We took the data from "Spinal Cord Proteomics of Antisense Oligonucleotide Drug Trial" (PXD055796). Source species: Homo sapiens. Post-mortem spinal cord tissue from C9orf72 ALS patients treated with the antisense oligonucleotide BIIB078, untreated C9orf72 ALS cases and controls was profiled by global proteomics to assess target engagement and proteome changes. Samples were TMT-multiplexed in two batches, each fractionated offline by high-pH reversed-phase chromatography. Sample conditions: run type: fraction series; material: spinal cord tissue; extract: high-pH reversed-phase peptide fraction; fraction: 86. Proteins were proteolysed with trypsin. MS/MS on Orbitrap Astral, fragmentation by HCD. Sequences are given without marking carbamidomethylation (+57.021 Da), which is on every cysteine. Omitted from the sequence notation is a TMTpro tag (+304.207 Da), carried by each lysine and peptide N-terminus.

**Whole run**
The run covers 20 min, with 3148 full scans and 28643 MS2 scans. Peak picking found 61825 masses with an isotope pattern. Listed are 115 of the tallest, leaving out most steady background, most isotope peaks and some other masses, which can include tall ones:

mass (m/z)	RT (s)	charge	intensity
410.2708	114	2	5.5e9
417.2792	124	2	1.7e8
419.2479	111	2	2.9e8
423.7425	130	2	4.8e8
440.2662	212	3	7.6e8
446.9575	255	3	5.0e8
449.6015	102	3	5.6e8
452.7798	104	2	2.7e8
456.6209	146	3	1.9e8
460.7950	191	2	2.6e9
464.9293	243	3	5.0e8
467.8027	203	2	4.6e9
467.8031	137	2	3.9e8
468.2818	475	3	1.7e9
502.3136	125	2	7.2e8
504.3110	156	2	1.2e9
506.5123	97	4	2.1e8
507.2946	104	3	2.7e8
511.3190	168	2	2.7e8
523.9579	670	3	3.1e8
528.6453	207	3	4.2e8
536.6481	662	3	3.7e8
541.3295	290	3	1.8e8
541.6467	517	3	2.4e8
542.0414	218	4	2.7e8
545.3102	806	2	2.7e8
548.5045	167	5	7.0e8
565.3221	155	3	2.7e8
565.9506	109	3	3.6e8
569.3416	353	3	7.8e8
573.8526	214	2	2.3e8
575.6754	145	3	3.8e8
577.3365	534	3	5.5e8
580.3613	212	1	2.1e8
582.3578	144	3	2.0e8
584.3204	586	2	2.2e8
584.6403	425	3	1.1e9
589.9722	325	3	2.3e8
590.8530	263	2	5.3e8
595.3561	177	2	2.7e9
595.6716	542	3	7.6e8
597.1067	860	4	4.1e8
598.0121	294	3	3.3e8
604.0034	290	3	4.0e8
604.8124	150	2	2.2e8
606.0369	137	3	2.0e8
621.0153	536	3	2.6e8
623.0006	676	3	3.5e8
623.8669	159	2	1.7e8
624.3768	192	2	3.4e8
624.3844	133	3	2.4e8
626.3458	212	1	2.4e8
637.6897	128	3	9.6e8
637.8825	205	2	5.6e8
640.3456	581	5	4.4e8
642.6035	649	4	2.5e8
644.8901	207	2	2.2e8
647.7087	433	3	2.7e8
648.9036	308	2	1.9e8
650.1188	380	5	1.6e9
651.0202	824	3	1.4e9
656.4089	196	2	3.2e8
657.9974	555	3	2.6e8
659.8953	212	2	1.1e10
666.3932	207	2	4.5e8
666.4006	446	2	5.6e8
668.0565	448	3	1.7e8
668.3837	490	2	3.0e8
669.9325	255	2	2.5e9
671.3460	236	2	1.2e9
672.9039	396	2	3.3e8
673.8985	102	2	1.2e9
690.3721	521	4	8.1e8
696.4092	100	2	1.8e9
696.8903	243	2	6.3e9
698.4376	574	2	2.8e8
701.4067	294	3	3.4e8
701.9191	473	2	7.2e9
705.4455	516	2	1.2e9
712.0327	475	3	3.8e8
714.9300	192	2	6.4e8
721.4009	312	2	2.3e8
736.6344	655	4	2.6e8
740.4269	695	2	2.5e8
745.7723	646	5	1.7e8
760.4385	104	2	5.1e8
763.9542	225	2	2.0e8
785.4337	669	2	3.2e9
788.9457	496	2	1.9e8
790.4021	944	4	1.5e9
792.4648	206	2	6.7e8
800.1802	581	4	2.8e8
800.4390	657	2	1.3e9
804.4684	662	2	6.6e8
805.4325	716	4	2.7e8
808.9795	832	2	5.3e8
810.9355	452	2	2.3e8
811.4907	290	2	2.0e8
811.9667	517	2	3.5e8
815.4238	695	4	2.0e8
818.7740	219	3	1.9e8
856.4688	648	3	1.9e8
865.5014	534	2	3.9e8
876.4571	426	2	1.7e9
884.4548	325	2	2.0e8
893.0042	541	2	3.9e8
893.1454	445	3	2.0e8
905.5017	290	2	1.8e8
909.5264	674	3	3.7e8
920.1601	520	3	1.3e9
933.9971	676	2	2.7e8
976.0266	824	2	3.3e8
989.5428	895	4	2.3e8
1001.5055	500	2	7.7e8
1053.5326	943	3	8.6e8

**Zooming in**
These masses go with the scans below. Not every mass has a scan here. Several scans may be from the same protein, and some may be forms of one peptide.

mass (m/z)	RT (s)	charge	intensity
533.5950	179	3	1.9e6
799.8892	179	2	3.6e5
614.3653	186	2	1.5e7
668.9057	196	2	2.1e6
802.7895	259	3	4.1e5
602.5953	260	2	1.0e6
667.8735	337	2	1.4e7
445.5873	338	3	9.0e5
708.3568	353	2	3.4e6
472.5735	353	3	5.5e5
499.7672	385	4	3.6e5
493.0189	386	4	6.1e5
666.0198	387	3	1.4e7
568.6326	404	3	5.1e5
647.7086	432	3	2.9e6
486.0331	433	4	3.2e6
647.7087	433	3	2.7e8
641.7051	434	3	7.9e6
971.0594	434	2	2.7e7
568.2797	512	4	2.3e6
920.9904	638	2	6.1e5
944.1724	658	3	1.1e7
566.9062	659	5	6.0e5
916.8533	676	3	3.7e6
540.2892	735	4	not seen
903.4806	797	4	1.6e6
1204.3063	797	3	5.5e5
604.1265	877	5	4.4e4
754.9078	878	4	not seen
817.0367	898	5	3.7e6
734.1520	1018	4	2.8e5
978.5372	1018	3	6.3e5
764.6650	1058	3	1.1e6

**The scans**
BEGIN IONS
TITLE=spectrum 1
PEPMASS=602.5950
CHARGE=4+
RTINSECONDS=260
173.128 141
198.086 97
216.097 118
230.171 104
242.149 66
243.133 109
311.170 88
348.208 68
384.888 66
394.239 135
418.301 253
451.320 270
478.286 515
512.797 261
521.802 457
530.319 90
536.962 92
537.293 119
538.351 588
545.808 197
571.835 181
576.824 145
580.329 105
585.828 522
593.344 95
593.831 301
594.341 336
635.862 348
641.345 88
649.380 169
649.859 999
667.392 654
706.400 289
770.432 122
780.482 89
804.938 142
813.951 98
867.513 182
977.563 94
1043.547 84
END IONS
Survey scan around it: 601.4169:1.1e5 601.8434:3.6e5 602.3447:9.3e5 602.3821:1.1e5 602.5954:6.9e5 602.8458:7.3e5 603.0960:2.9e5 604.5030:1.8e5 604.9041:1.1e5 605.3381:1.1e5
Matched peaks:
451.320,y1
538.351,y2
667.392,y3
780.482,y4
867.513,y5
394.239,b5(2+)
478.286,b7(2+)
521.802,b8(2+)
585.828,b9(2+)
649.859,b10(2+)
706.400,b11(2+)
770.432,b12(2+)
813.951,b13(2+)
649.380,y3-H2O
977.563,y6-H2O
512.797,b8-H2O(2+)
576.824,b9-H2O(2+)
641.345,b10-NH3(2+)
804.938,b13-H2O(2+)
198.086,SQ-H2O internal
216.097,SQ internal
242.149,QL internal
243.133,LE internal
311.170,AAPA internal
Sequence: RPSAAPASQQLQSLESK at M+1
Chance of being right: 99%

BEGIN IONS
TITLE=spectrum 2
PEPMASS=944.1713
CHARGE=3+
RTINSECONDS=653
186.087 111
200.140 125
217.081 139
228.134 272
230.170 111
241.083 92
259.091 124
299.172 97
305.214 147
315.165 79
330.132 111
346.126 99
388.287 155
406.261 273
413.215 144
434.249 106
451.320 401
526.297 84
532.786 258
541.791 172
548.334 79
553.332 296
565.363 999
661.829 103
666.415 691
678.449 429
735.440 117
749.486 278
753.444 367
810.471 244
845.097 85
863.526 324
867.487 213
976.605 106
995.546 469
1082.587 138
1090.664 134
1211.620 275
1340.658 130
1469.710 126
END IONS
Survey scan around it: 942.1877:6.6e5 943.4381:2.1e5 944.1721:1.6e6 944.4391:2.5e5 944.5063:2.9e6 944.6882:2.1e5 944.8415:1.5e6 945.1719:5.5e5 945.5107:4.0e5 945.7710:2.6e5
Matched peaks:
451.320,y1
565.363,y2
678.449,y3
749.486,y4
863.526,y5
976.605,y6
1090.664,y7
406.261,b1
553.332,b2
666.415,b3
753.444,b4
810.471,b5
867.487,b6
995.546,b7
1082.587,b8
1211.620,b9
1340.658,b10
1469.710,b11
548.334,y2-NH3
735.440,b4-H2O
186.087,GQ internal
200.140,IN-CO internal
217.081,SE internal
228.134,IN internal
241.083,EE-H2O internal
259.091,EE internal
299.172,LNA internal
315.165,SIN internal
330.132,EEA internal
346.126,SEE internal
413.215,NLNA internal
305.214,intact tag
Sequence: TFLSGGQSEEEASINLNAINK
Chance of being right: 99%

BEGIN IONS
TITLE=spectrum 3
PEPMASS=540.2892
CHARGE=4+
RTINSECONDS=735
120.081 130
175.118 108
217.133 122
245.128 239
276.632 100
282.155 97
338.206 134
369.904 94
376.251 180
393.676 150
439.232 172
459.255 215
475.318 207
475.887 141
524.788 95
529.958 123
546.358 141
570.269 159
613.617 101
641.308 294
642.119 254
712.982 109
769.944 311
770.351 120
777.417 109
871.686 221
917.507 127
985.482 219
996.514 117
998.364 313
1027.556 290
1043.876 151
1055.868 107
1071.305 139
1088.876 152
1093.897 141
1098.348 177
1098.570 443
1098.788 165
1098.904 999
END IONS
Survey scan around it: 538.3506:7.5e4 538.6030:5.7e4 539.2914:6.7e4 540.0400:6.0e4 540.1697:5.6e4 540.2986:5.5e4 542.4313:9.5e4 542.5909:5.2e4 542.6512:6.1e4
Matched peaks:
175.118,y1
439.232,y3
570.269,y4
641.308,y5
770.351,y6
996.514,y8
376.251,b1
475.318,b2
546.358,b3
917.507,b6
276.632,y4-H2O(2+)
120.081,imm F
Sequence: AVAENQPFLIEAMTYR at M+1
Chance of being right: 99%

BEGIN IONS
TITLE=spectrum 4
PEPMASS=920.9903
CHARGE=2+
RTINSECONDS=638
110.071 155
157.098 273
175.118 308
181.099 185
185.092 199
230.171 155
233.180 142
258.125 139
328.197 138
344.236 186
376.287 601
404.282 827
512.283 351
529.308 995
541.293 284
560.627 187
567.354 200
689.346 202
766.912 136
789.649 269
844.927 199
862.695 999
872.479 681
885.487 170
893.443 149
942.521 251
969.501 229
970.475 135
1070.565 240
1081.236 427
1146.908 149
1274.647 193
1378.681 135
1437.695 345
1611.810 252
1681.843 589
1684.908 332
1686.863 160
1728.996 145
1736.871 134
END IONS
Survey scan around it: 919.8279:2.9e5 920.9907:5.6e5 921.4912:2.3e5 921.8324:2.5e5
Matched peaks:
175.118,y1
529.308,y5
872.479,y8
1274.647,y11
1437.695,y12
404.282,b1
567.354,b2
969.501,b5
328.197,y3-NH3
512.283,y5-NH3
970.475,y9-NH3
376.287,a1
157.098,PS-CO internal
185.092,PS internal
Sequence: VYWTDITEPSIGR
Chance of being right: 80%

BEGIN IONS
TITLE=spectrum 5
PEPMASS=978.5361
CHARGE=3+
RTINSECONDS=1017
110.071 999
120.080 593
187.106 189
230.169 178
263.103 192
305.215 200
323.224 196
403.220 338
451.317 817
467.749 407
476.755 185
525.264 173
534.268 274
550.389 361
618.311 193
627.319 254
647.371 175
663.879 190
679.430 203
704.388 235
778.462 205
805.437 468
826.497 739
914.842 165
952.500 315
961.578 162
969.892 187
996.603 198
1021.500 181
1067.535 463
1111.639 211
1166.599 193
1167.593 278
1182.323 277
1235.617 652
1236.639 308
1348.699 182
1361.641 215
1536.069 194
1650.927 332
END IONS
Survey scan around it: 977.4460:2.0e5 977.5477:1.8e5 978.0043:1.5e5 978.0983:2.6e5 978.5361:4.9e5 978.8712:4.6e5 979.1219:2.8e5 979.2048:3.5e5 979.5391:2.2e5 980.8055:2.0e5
Matched peaks:
451.317,y1
550.389,y2
679.430,y3
826.497,y4
996.603,y6
1111.639,y7
647.371,b4
704.388,b5
805.437,b6
952.500,b7
1067.535,b8
1166.599,b9
1235.617,b10-H2O
1348.699,b11-H2O
187.106,VS internal
263.103,FD internal
120.080,imm F
305.215,intact tag
1167.593,b9 iso1
Sequence: DLGGGTFDVSILTIEDGIFEVK
Chance of being right: 99%

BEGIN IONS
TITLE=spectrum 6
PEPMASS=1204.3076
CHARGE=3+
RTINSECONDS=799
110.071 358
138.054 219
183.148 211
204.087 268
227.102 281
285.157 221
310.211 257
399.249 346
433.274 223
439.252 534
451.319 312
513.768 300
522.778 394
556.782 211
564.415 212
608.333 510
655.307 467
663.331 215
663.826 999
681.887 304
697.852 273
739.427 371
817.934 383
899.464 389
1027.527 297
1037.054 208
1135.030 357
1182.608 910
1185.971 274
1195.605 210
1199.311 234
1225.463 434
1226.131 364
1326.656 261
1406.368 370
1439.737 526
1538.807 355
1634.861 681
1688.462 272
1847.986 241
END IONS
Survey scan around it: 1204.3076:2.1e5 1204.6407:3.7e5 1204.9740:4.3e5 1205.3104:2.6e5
Matched peaks:
451.319,y1
564.415,y2
1182.608,y8
1634.861,y12
817.934,y12(2+)
1037.054,y16(2+)
739.427,b4
899.464,b5
1027.527,b6
1326.656,b9
1439.737,b10
1538.807,b11
1847.986,b14
608.333,b3-H2O
227.102,EP internal
285.157,NGI internal
310.211,IVP internal
439.252,PIVE internal
110.071,imm H
Sequence: YASICQQNGIVPIVEPEILPD[Dehydrated]GDHDLK
Chance of being right: 15%
Next best: YASICQQNGIVPIVEPEILPDGD[Dehydrated]HDLK (prob. 10%); YASICQQNGIVPIVEPEILPDGDHD[Dehydrated]LK (prob. 10%)
Localization is not certain.

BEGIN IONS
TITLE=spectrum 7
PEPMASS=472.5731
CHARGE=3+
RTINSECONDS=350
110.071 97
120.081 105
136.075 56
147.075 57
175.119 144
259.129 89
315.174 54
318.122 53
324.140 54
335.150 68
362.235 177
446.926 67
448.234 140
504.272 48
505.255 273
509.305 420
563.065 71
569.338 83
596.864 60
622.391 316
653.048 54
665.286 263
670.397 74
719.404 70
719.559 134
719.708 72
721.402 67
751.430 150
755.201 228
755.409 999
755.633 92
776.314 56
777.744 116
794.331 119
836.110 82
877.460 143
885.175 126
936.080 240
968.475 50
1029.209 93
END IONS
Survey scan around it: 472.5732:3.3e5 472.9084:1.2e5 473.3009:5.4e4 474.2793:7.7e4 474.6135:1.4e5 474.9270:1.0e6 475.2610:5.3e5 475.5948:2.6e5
Matched peaks:
175.119,y1
335.150,y2
448.234,y3
505.255,y4
665.286,y5
794.331,y6
362.235,b1
509.305,b2
622.391,b3
751.430,b4
968.475,b6
318.122,y2-NH3
776.314,y6-H2O
120.081,imm F
Sequence: GFLECGICR
Chance of being right: 99%

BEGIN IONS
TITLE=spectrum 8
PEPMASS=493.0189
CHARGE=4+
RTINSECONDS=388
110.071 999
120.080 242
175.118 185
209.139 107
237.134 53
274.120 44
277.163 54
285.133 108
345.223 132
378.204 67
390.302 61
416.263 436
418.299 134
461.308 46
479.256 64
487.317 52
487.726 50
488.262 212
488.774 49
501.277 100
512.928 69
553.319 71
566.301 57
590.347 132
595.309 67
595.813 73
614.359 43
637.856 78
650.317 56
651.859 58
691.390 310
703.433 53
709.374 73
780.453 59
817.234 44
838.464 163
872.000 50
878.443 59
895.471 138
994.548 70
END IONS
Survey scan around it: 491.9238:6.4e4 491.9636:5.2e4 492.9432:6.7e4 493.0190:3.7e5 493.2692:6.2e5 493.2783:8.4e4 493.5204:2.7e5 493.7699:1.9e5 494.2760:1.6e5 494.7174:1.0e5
Matched peaks:
175.118,y1
345.223,y3
416.263,y4
553.319,y5
277.163,y5(2+)
780.453,y7
895.471,y8
994.548,y9
566.301,y10(2+)
418.299,b1
691.390,b4
838.464,b5
488.262,b6(2+)
595.309,b8(2+)
651.859,b9(2+)
878.443,y8-NH3
488.774,y9-H2O(2+)
487.317,b2-H2O
479.256,b6-H2O(2+)
390.302,a1
209.139,HV-CO internal
237.134,HV internal
285.133,FH internal
110.071,imm H
120.080,imm F
595.813,b8(2+) iso1
Sequence: ISADFHVDLNHAAVR
Chance of being right: 99%

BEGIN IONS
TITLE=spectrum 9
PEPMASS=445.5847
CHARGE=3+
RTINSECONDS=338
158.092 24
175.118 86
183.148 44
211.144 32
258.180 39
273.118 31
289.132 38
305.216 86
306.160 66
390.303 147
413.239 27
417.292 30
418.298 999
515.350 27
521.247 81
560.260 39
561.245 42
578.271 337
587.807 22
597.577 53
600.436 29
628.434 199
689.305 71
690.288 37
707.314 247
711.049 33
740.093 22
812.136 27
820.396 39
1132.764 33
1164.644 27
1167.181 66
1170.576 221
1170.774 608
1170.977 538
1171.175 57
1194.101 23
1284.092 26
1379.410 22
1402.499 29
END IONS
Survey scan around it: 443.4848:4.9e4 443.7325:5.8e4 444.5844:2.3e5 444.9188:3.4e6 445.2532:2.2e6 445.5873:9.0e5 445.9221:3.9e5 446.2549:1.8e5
Matched peaks:
175.118,y1
306.160,y2
521.247,y4
578.271,y5
707.314,y6
820.396,y7
418.298,b1
515.350,b2
628.434,b3
158.092,y1-NH3
289.132,y2-NH3
560.260,y5-H2O
561.245,y5-NH3
689.305,y6-H2O
690.288,y6-NH3
390.303,a1
600.436,a3
183.148,PL-CO internal
211.144,PL internal
273.118,GNT internal
305.216,intact tag
Sequence: LPLEGNTMR
Chance of being right: 99%

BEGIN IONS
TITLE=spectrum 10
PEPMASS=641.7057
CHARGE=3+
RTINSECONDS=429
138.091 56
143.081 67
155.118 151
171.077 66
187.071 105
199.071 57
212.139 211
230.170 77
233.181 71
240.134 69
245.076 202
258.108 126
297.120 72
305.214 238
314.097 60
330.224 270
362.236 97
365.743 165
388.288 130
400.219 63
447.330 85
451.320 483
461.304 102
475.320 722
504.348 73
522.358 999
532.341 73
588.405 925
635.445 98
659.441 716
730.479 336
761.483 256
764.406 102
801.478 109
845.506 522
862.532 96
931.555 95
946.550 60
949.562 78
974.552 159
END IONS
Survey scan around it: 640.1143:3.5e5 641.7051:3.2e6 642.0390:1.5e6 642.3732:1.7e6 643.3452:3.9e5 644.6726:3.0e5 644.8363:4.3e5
Matched peaks:
451.320,y1
522.358,y2
635.445,y3
761.483,y5
862.532,y6
949.562,y7
362.236,b1
475.320,b2
588.405,b3
659.441,b4
730.479,b5
845.506,b6
974.552,b7
504.348,y2-H2O
931.555,y7-H2O
447.330,a2
946.550,a7
143.081,AA internal
187.071,AD internal
240.134,GS[Dehydrated]I internal
245.076,DE internal
258.108,AAD internal
305.214,intact tag
Sequence: GILAADESTGS[Dehydrated]IAK
Chance of being right: 80%
Next best: GILAADEST[Dehydrated]GSIAK (prob. 5%)
Localization is not certain.

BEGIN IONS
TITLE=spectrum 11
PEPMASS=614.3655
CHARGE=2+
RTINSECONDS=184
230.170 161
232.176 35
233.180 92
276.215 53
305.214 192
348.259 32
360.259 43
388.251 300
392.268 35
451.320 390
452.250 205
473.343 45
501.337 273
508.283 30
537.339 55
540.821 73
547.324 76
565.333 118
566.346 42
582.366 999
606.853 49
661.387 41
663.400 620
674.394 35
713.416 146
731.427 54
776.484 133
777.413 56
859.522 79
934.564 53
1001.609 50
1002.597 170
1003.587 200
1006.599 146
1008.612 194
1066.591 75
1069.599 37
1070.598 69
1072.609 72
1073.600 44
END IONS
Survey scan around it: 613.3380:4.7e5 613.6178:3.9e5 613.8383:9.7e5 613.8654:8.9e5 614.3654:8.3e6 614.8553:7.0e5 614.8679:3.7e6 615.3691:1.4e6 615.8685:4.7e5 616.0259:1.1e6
Matched peaks: -
Sequence: no confident match

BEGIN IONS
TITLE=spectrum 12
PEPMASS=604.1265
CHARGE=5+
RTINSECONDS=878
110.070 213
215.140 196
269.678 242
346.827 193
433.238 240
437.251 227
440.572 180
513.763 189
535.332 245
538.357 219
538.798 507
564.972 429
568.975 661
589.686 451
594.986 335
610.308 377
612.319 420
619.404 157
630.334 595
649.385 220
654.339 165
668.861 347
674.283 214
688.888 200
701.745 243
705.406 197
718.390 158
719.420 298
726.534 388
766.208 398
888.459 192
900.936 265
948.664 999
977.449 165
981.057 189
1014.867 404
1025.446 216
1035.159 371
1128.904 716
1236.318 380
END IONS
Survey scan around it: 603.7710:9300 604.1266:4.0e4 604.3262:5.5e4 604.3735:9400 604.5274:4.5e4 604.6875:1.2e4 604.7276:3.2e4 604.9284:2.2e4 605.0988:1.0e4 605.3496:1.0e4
Matched peaks:
538.357,y2
269.678,y2(2+)
612.319,b8(2+)
668.861,b9(2+)
718.390,b10(2+)
564.972,b12(3+)
649.385,y3-NH3
538.798,b7-H2O(2+)
888.459,b13-H2O(2+)
110.070,imm H
Sequence: HLSDHLSELVEQTLSDLEQSK
Chance of being right: 90%

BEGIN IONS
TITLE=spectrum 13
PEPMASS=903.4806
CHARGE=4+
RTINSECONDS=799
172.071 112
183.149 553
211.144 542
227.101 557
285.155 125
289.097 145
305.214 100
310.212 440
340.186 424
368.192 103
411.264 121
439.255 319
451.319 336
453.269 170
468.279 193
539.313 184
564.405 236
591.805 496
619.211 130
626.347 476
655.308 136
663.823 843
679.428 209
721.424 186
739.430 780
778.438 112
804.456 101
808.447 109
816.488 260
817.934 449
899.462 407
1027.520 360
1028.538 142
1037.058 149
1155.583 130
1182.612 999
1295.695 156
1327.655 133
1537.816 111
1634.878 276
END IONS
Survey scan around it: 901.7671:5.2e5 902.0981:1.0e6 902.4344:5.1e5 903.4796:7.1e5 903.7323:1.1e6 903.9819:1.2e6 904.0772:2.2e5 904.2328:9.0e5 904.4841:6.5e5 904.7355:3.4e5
Matched peaks:
451.319,y1
564.405,y2
679.428,y3
816.488,y4
1182.612,y8
591.805,y8(2+)
1295.695,y9
1537.816,y11
1634.878,y12
817.934,y12(2+)
1037.058,y16(2+)
468.279,b1
539.313,b2
626.347,b3
739.430,b4
899.462,b5
1027.520,b6
1155.583,b7
1028.538,y16-NH3(2+)
721.424,b4-H2O
172.071,NG internal
183.149,PI-CO internal
211.144,PI internal
227.101,EP internal
285.155,NGI internal
289.097,CQ internal
310.212,IVP internal
340.186,PEI internal
439.255,PIVE internal
453.269,PEIL internal
619.211,PD[Dehydrated]GDHD internal
305.214,intact tag
Sequence: YASICQQNGIVPIVEPEILPD[Dehydrated]GDHDLK
Chance of being right: 45%
Next best: YASICQQNGIVPIVEPEILPDGD[Dehydrated]HDLK (prob. 45%)
Localization is not certain.

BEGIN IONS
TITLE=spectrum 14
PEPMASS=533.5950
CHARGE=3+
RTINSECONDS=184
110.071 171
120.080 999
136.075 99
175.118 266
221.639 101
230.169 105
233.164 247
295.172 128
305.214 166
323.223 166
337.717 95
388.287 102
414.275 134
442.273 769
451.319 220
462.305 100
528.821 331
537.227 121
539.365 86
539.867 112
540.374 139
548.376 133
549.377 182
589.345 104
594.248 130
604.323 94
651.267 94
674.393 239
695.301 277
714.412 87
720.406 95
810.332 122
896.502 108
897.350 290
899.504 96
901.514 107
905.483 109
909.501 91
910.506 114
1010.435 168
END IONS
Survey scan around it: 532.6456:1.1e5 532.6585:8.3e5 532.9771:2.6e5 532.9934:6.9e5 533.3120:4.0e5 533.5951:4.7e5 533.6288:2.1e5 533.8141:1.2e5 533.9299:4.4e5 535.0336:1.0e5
Matched peaks:
175.118,y1
537.227,y4
594.248,y5
695.301,y6
810.332,y7
897.350,y8
1010.435,y9
442.273,b1
221.639,b1(2+)
589.345,b2
295.172,b2(2+)
414.275,a1
110.071,imm H
120.080,imm F
305.214,intact tag
Sequence: HFLSDTGMACR
Chance of being right: 99%

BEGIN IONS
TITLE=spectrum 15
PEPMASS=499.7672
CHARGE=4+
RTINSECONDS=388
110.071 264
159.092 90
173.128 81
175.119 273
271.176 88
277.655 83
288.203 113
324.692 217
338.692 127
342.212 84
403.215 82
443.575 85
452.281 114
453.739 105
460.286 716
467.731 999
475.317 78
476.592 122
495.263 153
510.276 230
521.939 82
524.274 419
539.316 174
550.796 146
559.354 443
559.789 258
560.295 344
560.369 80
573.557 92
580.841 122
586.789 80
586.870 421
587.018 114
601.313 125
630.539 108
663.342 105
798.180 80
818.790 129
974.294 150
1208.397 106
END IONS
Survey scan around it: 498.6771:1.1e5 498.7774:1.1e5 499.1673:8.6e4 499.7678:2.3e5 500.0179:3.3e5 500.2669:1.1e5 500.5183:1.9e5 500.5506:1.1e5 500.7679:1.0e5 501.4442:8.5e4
Matched peaks:
175.119,y1
288.203,y2
460.286,y4
559.354,y5
452.281,b1
539.316,b2
338.692,b3(2+)
403.215,b4(2+)
467.731,b5(2+)
524.274,b6(2+)
559.789,b7(2+)
271.176,y2-NH3
342.212,y3-NH3
550.796,b7-H2O(2+)
495.263,precursor-H2O(4+)
110.071,imm H
560.295,b7(2+) iso1
Sequence: FSHEEIAM[Oxidation]ATVTALR
Chance of being right: 99%

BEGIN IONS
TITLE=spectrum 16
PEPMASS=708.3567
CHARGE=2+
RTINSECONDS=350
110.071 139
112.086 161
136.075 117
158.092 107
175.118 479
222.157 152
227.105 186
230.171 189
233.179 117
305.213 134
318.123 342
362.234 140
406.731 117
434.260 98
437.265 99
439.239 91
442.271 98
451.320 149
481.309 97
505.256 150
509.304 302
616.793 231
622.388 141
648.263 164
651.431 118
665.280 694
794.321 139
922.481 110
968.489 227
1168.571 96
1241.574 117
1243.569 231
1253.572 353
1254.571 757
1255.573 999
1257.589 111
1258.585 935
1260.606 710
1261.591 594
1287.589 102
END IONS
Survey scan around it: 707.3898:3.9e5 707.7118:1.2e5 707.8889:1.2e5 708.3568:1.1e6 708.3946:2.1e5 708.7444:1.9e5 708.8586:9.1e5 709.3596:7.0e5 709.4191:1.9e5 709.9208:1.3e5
Same neutral mass as scan 7, in a different charge state and at about the same time. Shared peaks include scan 7's b1, b2, b3, b6, y1, y4, y5 and y6.
Matched peaks:
175.118,y1
505.256,y4
665.280,y5
794.321,y6
362.234,b1
509.304,b2
622.388,b3
968.489,b6
1241.574,b8
158.092,y1-NH3
318.123,y2-NH3
648.263,y5-NH3
481.309,a2
112.086,imm R-NH3
305.213,intact tag
Sequence: GFLECGICR
Chance of being right: 99%

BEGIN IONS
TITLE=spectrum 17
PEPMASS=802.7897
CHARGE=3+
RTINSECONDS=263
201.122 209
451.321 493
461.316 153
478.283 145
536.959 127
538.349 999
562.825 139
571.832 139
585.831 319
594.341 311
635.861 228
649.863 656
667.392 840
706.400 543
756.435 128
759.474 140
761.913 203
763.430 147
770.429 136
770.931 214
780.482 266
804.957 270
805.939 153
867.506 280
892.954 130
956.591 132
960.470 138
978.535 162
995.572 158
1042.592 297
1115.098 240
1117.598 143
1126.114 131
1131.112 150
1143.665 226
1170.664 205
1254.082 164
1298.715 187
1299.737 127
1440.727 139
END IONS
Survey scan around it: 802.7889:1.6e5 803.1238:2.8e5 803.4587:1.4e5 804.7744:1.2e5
Matched peaks:
451.321,y1
538.349,y2
667.392,y3
780.482,y4
867.506,y5
995.572,y6
761.913,y11(2+)
461.316,b1
478.283,b7(2+)
1042.592,b8
1170.664,b9
585.831,b9(2+)
1298.715,b10
649.863,b10(2+)
706.400,b11(2+)
770.429,b12(2+)
978.535,b16(2+)
804.957,b13-H2O(2+)
201.122,SL internal
770.931,b12(2+) iso1
Sequence: RPSAAPASQQLQSLESK
Chance of being right: 99%

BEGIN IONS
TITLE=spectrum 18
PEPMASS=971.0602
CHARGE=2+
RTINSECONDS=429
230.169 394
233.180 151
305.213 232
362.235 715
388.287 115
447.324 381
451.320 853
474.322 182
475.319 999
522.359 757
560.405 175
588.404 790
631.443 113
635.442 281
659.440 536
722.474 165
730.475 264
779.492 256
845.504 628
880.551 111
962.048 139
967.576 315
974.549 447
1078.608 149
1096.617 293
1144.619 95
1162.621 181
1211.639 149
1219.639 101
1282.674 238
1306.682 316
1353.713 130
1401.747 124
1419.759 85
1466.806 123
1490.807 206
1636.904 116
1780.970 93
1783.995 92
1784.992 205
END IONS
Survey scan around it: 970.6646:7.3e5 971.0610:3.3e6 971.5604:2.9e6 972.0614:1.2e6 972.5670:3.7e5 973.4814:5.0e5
Matched peaks:
451.320,y1
522.359,y2
635.442,y3
722.474,y4
779.492,y5
880.551,y6
967.576,y7
1096.617,y8
1211.639,y9
1282.674,y10
1353.713,y11
1466.806,y12
362.235,b1
475.319,b2
588.404,b3
659.440,b4
730.475,b5
845.504,b6
974.549,b7
1162.621,b9
1219.639,b10
1306.682,b11
1419.759,b12
1490.807,b13
1078.608,y8-H2O
1144.619,b9-H2O
1401.747,b12-H2O
447.324,a2
560.405,a3
631.443,a4
962.048,precursor-H2O(2+)
305.213,intact tag
Sequence: GILAADESTGSIAK
Chance of being right: 99%

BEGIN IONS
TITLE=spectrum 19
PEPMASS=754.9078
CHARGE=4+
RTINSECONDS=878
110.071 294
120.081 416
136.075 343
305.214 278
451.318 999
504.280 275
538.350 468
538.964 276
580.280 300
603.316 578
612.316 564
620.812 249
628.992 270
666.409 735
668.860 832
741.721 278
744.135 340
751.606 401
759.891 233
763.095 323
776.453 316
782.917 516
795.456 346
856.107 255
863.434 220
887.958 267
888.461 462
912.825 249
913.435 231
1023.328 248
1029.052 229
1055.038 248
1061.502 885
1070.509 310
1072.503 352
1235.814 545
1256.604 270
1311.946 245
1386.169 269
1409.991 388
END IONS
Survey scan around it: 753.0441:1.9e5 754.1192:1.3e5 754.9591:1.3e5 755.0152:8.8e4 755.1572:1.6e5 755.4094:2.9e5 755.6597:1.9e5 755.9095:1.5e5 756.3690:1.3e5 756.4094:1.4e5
Same neutral mass as scan 12, at another charge and at about the same time. The peaks in common include scan 12's b8(2+), b9(2+) and y2.
Matched peaks:
451.318,y1
538.350,y2
666.409,y3
795.456,y4
504.280,b6(2+)
612.316,b8(2+)
668.860,b9(2+)
782.917,b11(2+)
1055.038,b16(2+)
856.107,b20(3+)
603.316,b8-H2O(2+)
888.461,b13-H2O(2+)
110.071,imm H
305.214,intact tag
Sequence: HLSDHLSELVEQTLSDLEQSK
Chance of being right: 90%

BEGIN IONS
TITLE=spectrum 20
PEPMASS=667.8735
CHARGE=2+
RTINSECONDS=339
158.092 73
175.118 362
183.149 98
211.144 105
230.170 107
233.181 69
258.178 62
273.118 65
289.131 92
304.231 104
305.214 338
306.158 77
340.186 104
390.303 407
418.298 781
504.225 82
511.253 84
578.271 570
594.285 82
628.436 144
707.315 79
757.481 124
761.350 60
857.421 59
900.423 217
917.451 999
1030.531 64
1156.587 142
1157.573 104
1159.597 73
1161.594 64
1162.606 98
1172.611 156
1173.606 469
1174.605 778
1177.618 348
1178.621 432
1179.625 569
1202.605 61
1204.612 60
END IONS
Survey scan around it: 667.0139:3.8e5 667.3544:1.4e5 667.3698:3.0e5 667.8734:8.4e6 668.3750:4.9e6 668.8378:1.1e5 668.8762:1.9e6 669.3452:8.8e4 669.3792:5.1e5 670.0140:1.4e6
The same neutral mass as scan 9, in a different charge state and at about the same time. Recurring here: scan 9's b1, b3, y1, y2, y5 and y6.
Matched peaks:
175.118,y1
306.158,y2
578.271,y5
707.315,y6
917.451,y8
418.298,b1
628.436,b3
757.481,b4
158.092,y1-NH3
289.131,y2-NH3
504.225,y4-NH3
900.423,y8-NH3
390.303,a1
183.149,PL-CO internal
211.144,PL internal
273.118,GNT internal
340.186,PLE internal
511.253,PLEGN internal
305.214,intact tag
Sequence: LPLEGNTMR
Chance of being right: 99%

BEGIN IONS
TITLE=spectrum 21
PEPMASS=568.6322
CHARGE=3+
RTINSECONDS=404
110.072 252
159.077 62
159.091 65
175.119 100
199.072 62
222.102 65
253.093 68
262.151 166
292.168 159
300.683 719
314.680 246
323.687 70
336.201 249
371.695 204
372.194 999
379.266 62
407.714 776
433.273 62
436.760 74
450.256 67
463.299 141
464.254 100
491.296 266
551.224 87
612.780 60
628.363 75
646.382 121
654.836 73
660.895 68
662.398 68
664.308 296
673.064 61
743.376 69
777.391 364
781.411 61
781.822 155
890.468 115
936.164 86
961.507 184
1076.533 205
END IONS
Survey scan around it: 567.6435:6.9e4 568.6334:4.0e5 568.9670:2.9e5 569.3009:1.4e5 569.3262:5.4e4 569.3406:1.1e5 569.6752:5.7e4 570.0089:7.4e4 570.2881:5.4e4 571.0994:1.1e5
Matched peaks:
175.119,y1
262.151,y2
551.224,y4
664.308,y5
777.391,y6
890.468,y7
961.507,y8
1076.533,y9
491.296,b1
314.680,b2(2+)
743.376,b3
372.194,b3(2+)
407.714,b4(2+)
464.254,b5(2+)
463.299,a1
253.093,HD internal
110.072,imm H
159.091,imm W
Sequence: WHDALLLCESR
Chance of being right: 99%

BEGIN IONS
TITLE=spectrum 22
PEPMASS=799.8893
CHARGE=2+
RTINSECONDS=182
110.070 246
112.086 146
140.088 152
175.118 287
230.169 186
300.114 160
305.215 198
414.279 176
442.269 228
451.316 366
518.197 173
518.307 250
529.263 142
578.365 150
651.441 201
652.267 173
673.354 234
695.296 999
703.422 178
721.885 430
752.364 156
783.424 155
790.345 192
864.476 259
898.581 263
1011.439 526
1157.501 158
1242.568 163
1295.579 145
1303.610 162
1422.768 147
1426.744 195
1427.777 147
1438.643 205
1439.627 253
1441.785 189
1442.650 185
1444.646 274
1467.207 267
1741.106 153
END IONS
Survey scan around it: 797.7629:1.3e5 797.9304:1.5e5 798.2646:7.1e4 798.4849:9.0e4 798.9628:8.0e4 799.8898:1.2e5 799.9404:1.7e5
Same neutral mass as scan 14, in a different charge state and at about the same time. The peaks in common include scan 14's b1, y1 and y6.
Matched peaks:
175.118,y1
695.296,y6
1157.501,y10
442.269,b1
414.279,a1
110.070,imm H
112.086,imm R-NH3
305.215,intact tag
Sequence: HFLSDTGMACR
Chance of being right: 90%

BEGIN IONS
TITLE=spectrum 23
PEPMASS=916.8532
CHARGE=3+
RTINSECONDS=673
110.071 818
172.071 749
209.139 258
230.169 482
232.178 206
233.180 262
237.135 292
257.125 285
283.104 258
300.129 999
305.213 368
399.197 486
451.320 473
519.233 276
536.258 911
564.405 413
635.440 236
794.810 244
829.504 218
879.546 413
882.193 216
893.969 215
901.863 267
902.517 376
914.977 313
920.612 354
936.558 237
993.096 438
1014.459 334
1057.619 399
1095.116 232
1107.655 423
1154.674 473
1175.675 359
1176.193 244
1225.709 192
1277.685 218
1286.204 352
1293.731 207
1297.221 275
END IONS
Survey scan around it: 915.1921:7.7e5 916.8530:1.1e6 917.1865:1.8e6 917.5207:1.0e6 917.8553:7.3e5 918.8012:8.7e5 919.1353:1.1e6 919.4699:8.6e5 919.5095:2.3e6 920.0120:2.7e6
Matched peaks: -
Sequence: unidentified

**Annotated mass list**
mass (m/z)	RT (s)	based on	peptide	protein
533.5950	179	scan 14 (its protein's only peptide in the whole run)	HFLSDTGMACR	NT5DC1 (rests on one peptide)
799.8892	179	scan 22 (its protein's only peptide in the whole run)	HFLSDTGMACR	NT5DC1 (rests on one peptide)
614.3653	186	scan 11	unlabelled	-
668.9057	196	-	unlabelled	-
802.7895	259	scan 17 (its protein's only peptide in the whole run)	RPSAAPASQQLQSLESK	ADGRG1 (rests on one peptide)
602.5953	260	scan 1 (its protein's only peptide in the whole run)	RPSAAPASQQLQSLESK at M+1	ADGRG1 (rests on one peptide)
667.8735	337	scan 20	LPLEGNTMR	NID1
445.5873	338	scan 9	LPLEGNTMR	NID1
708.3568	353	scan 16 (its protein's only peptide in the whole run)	GFLECGICR	ITGB2 (rests on one peptide)
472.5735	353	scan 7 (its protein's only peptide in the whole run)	GFLECGICR	ITGB2 (rests on one peptide)
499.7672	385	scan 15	FSHEEIAM[Oxidation]ATVTALR	ALDOA
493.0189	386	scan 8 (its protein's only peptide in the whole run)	ISADFHVDLNHAAVR	DOCK10 (rests on one peptide)
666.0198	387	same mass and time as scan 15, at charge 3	FSHEEIAM[Oxidation]ATVTALR	ALDOA
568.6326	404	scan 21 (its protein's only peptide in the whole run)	WHDALLLCESR	MRC2 (rests on one peptide)
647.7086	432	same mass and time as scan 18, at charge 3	GILAADESTGSIAK	ALDOA
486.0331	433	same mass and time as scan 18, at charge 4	GILAADESTGSIAK	ALDOA
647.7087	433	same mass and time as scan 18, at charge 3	GILAADESTGSIAK	ALDOA
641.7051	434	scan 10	GILAADESTGS[Dehydrated]IAK (site uncertain)	ALDOA
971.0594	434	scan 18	GILAADESTGSIAK	ALDOA
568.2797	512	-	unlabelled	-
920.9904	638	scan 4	VYWTDITEPSIGR (uncertain)	NID1, if the peptide is right
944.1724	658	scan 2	TFLSGGQSEEEASINLNAINK	ALDOA
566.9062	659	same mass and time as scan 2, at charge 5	TFLSGGQSEEEASINLNAINK	ALDOA
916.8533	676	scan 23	unlabelled	-
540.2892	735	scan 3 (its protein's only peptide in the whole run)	AVAENQPFLIEAMTYR at M+1	BCKDHA (rests on one peptide)
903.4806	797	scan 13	YASICQQNGIVPIVEPEILPD[Dehydrated]GDHDLK (site uncertain)	ALDOA (or a close relative)
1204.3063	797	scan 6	YASICQQNGIVPIVEPEILPD[Dehydrated]GDHDLK (only a guess)	ALDOA (or a close relative), if the peptide is right
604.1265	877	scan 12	HLSDHLSELVEQTLSDLEQSK	SNRNP200
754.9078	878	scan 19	HLSDHLSELVEQTLSDLEQSK	SNRNP200
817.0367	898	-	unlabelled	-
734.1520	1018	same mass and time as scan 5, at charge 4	DLGGGTFDVSILTIEDGIFEVK	HSPA8 (or a close relative)
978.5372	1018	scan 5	DLGGGTFDVSILTIEDGIFEVK	HSPA8 (or a close relative)
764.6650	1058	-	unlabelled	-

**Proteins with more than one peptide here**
- Scans 2, 10, 13, 15 and 18: 4 peptides of Fructose-bisphosphate aldolase A (ALDOA, P04075). These scans cover residues 29-42, 174-200, 244-258 and 269-289 of its 364 residues. 1 of the peptides could also come from a close relative. Scan 6 may belong here too.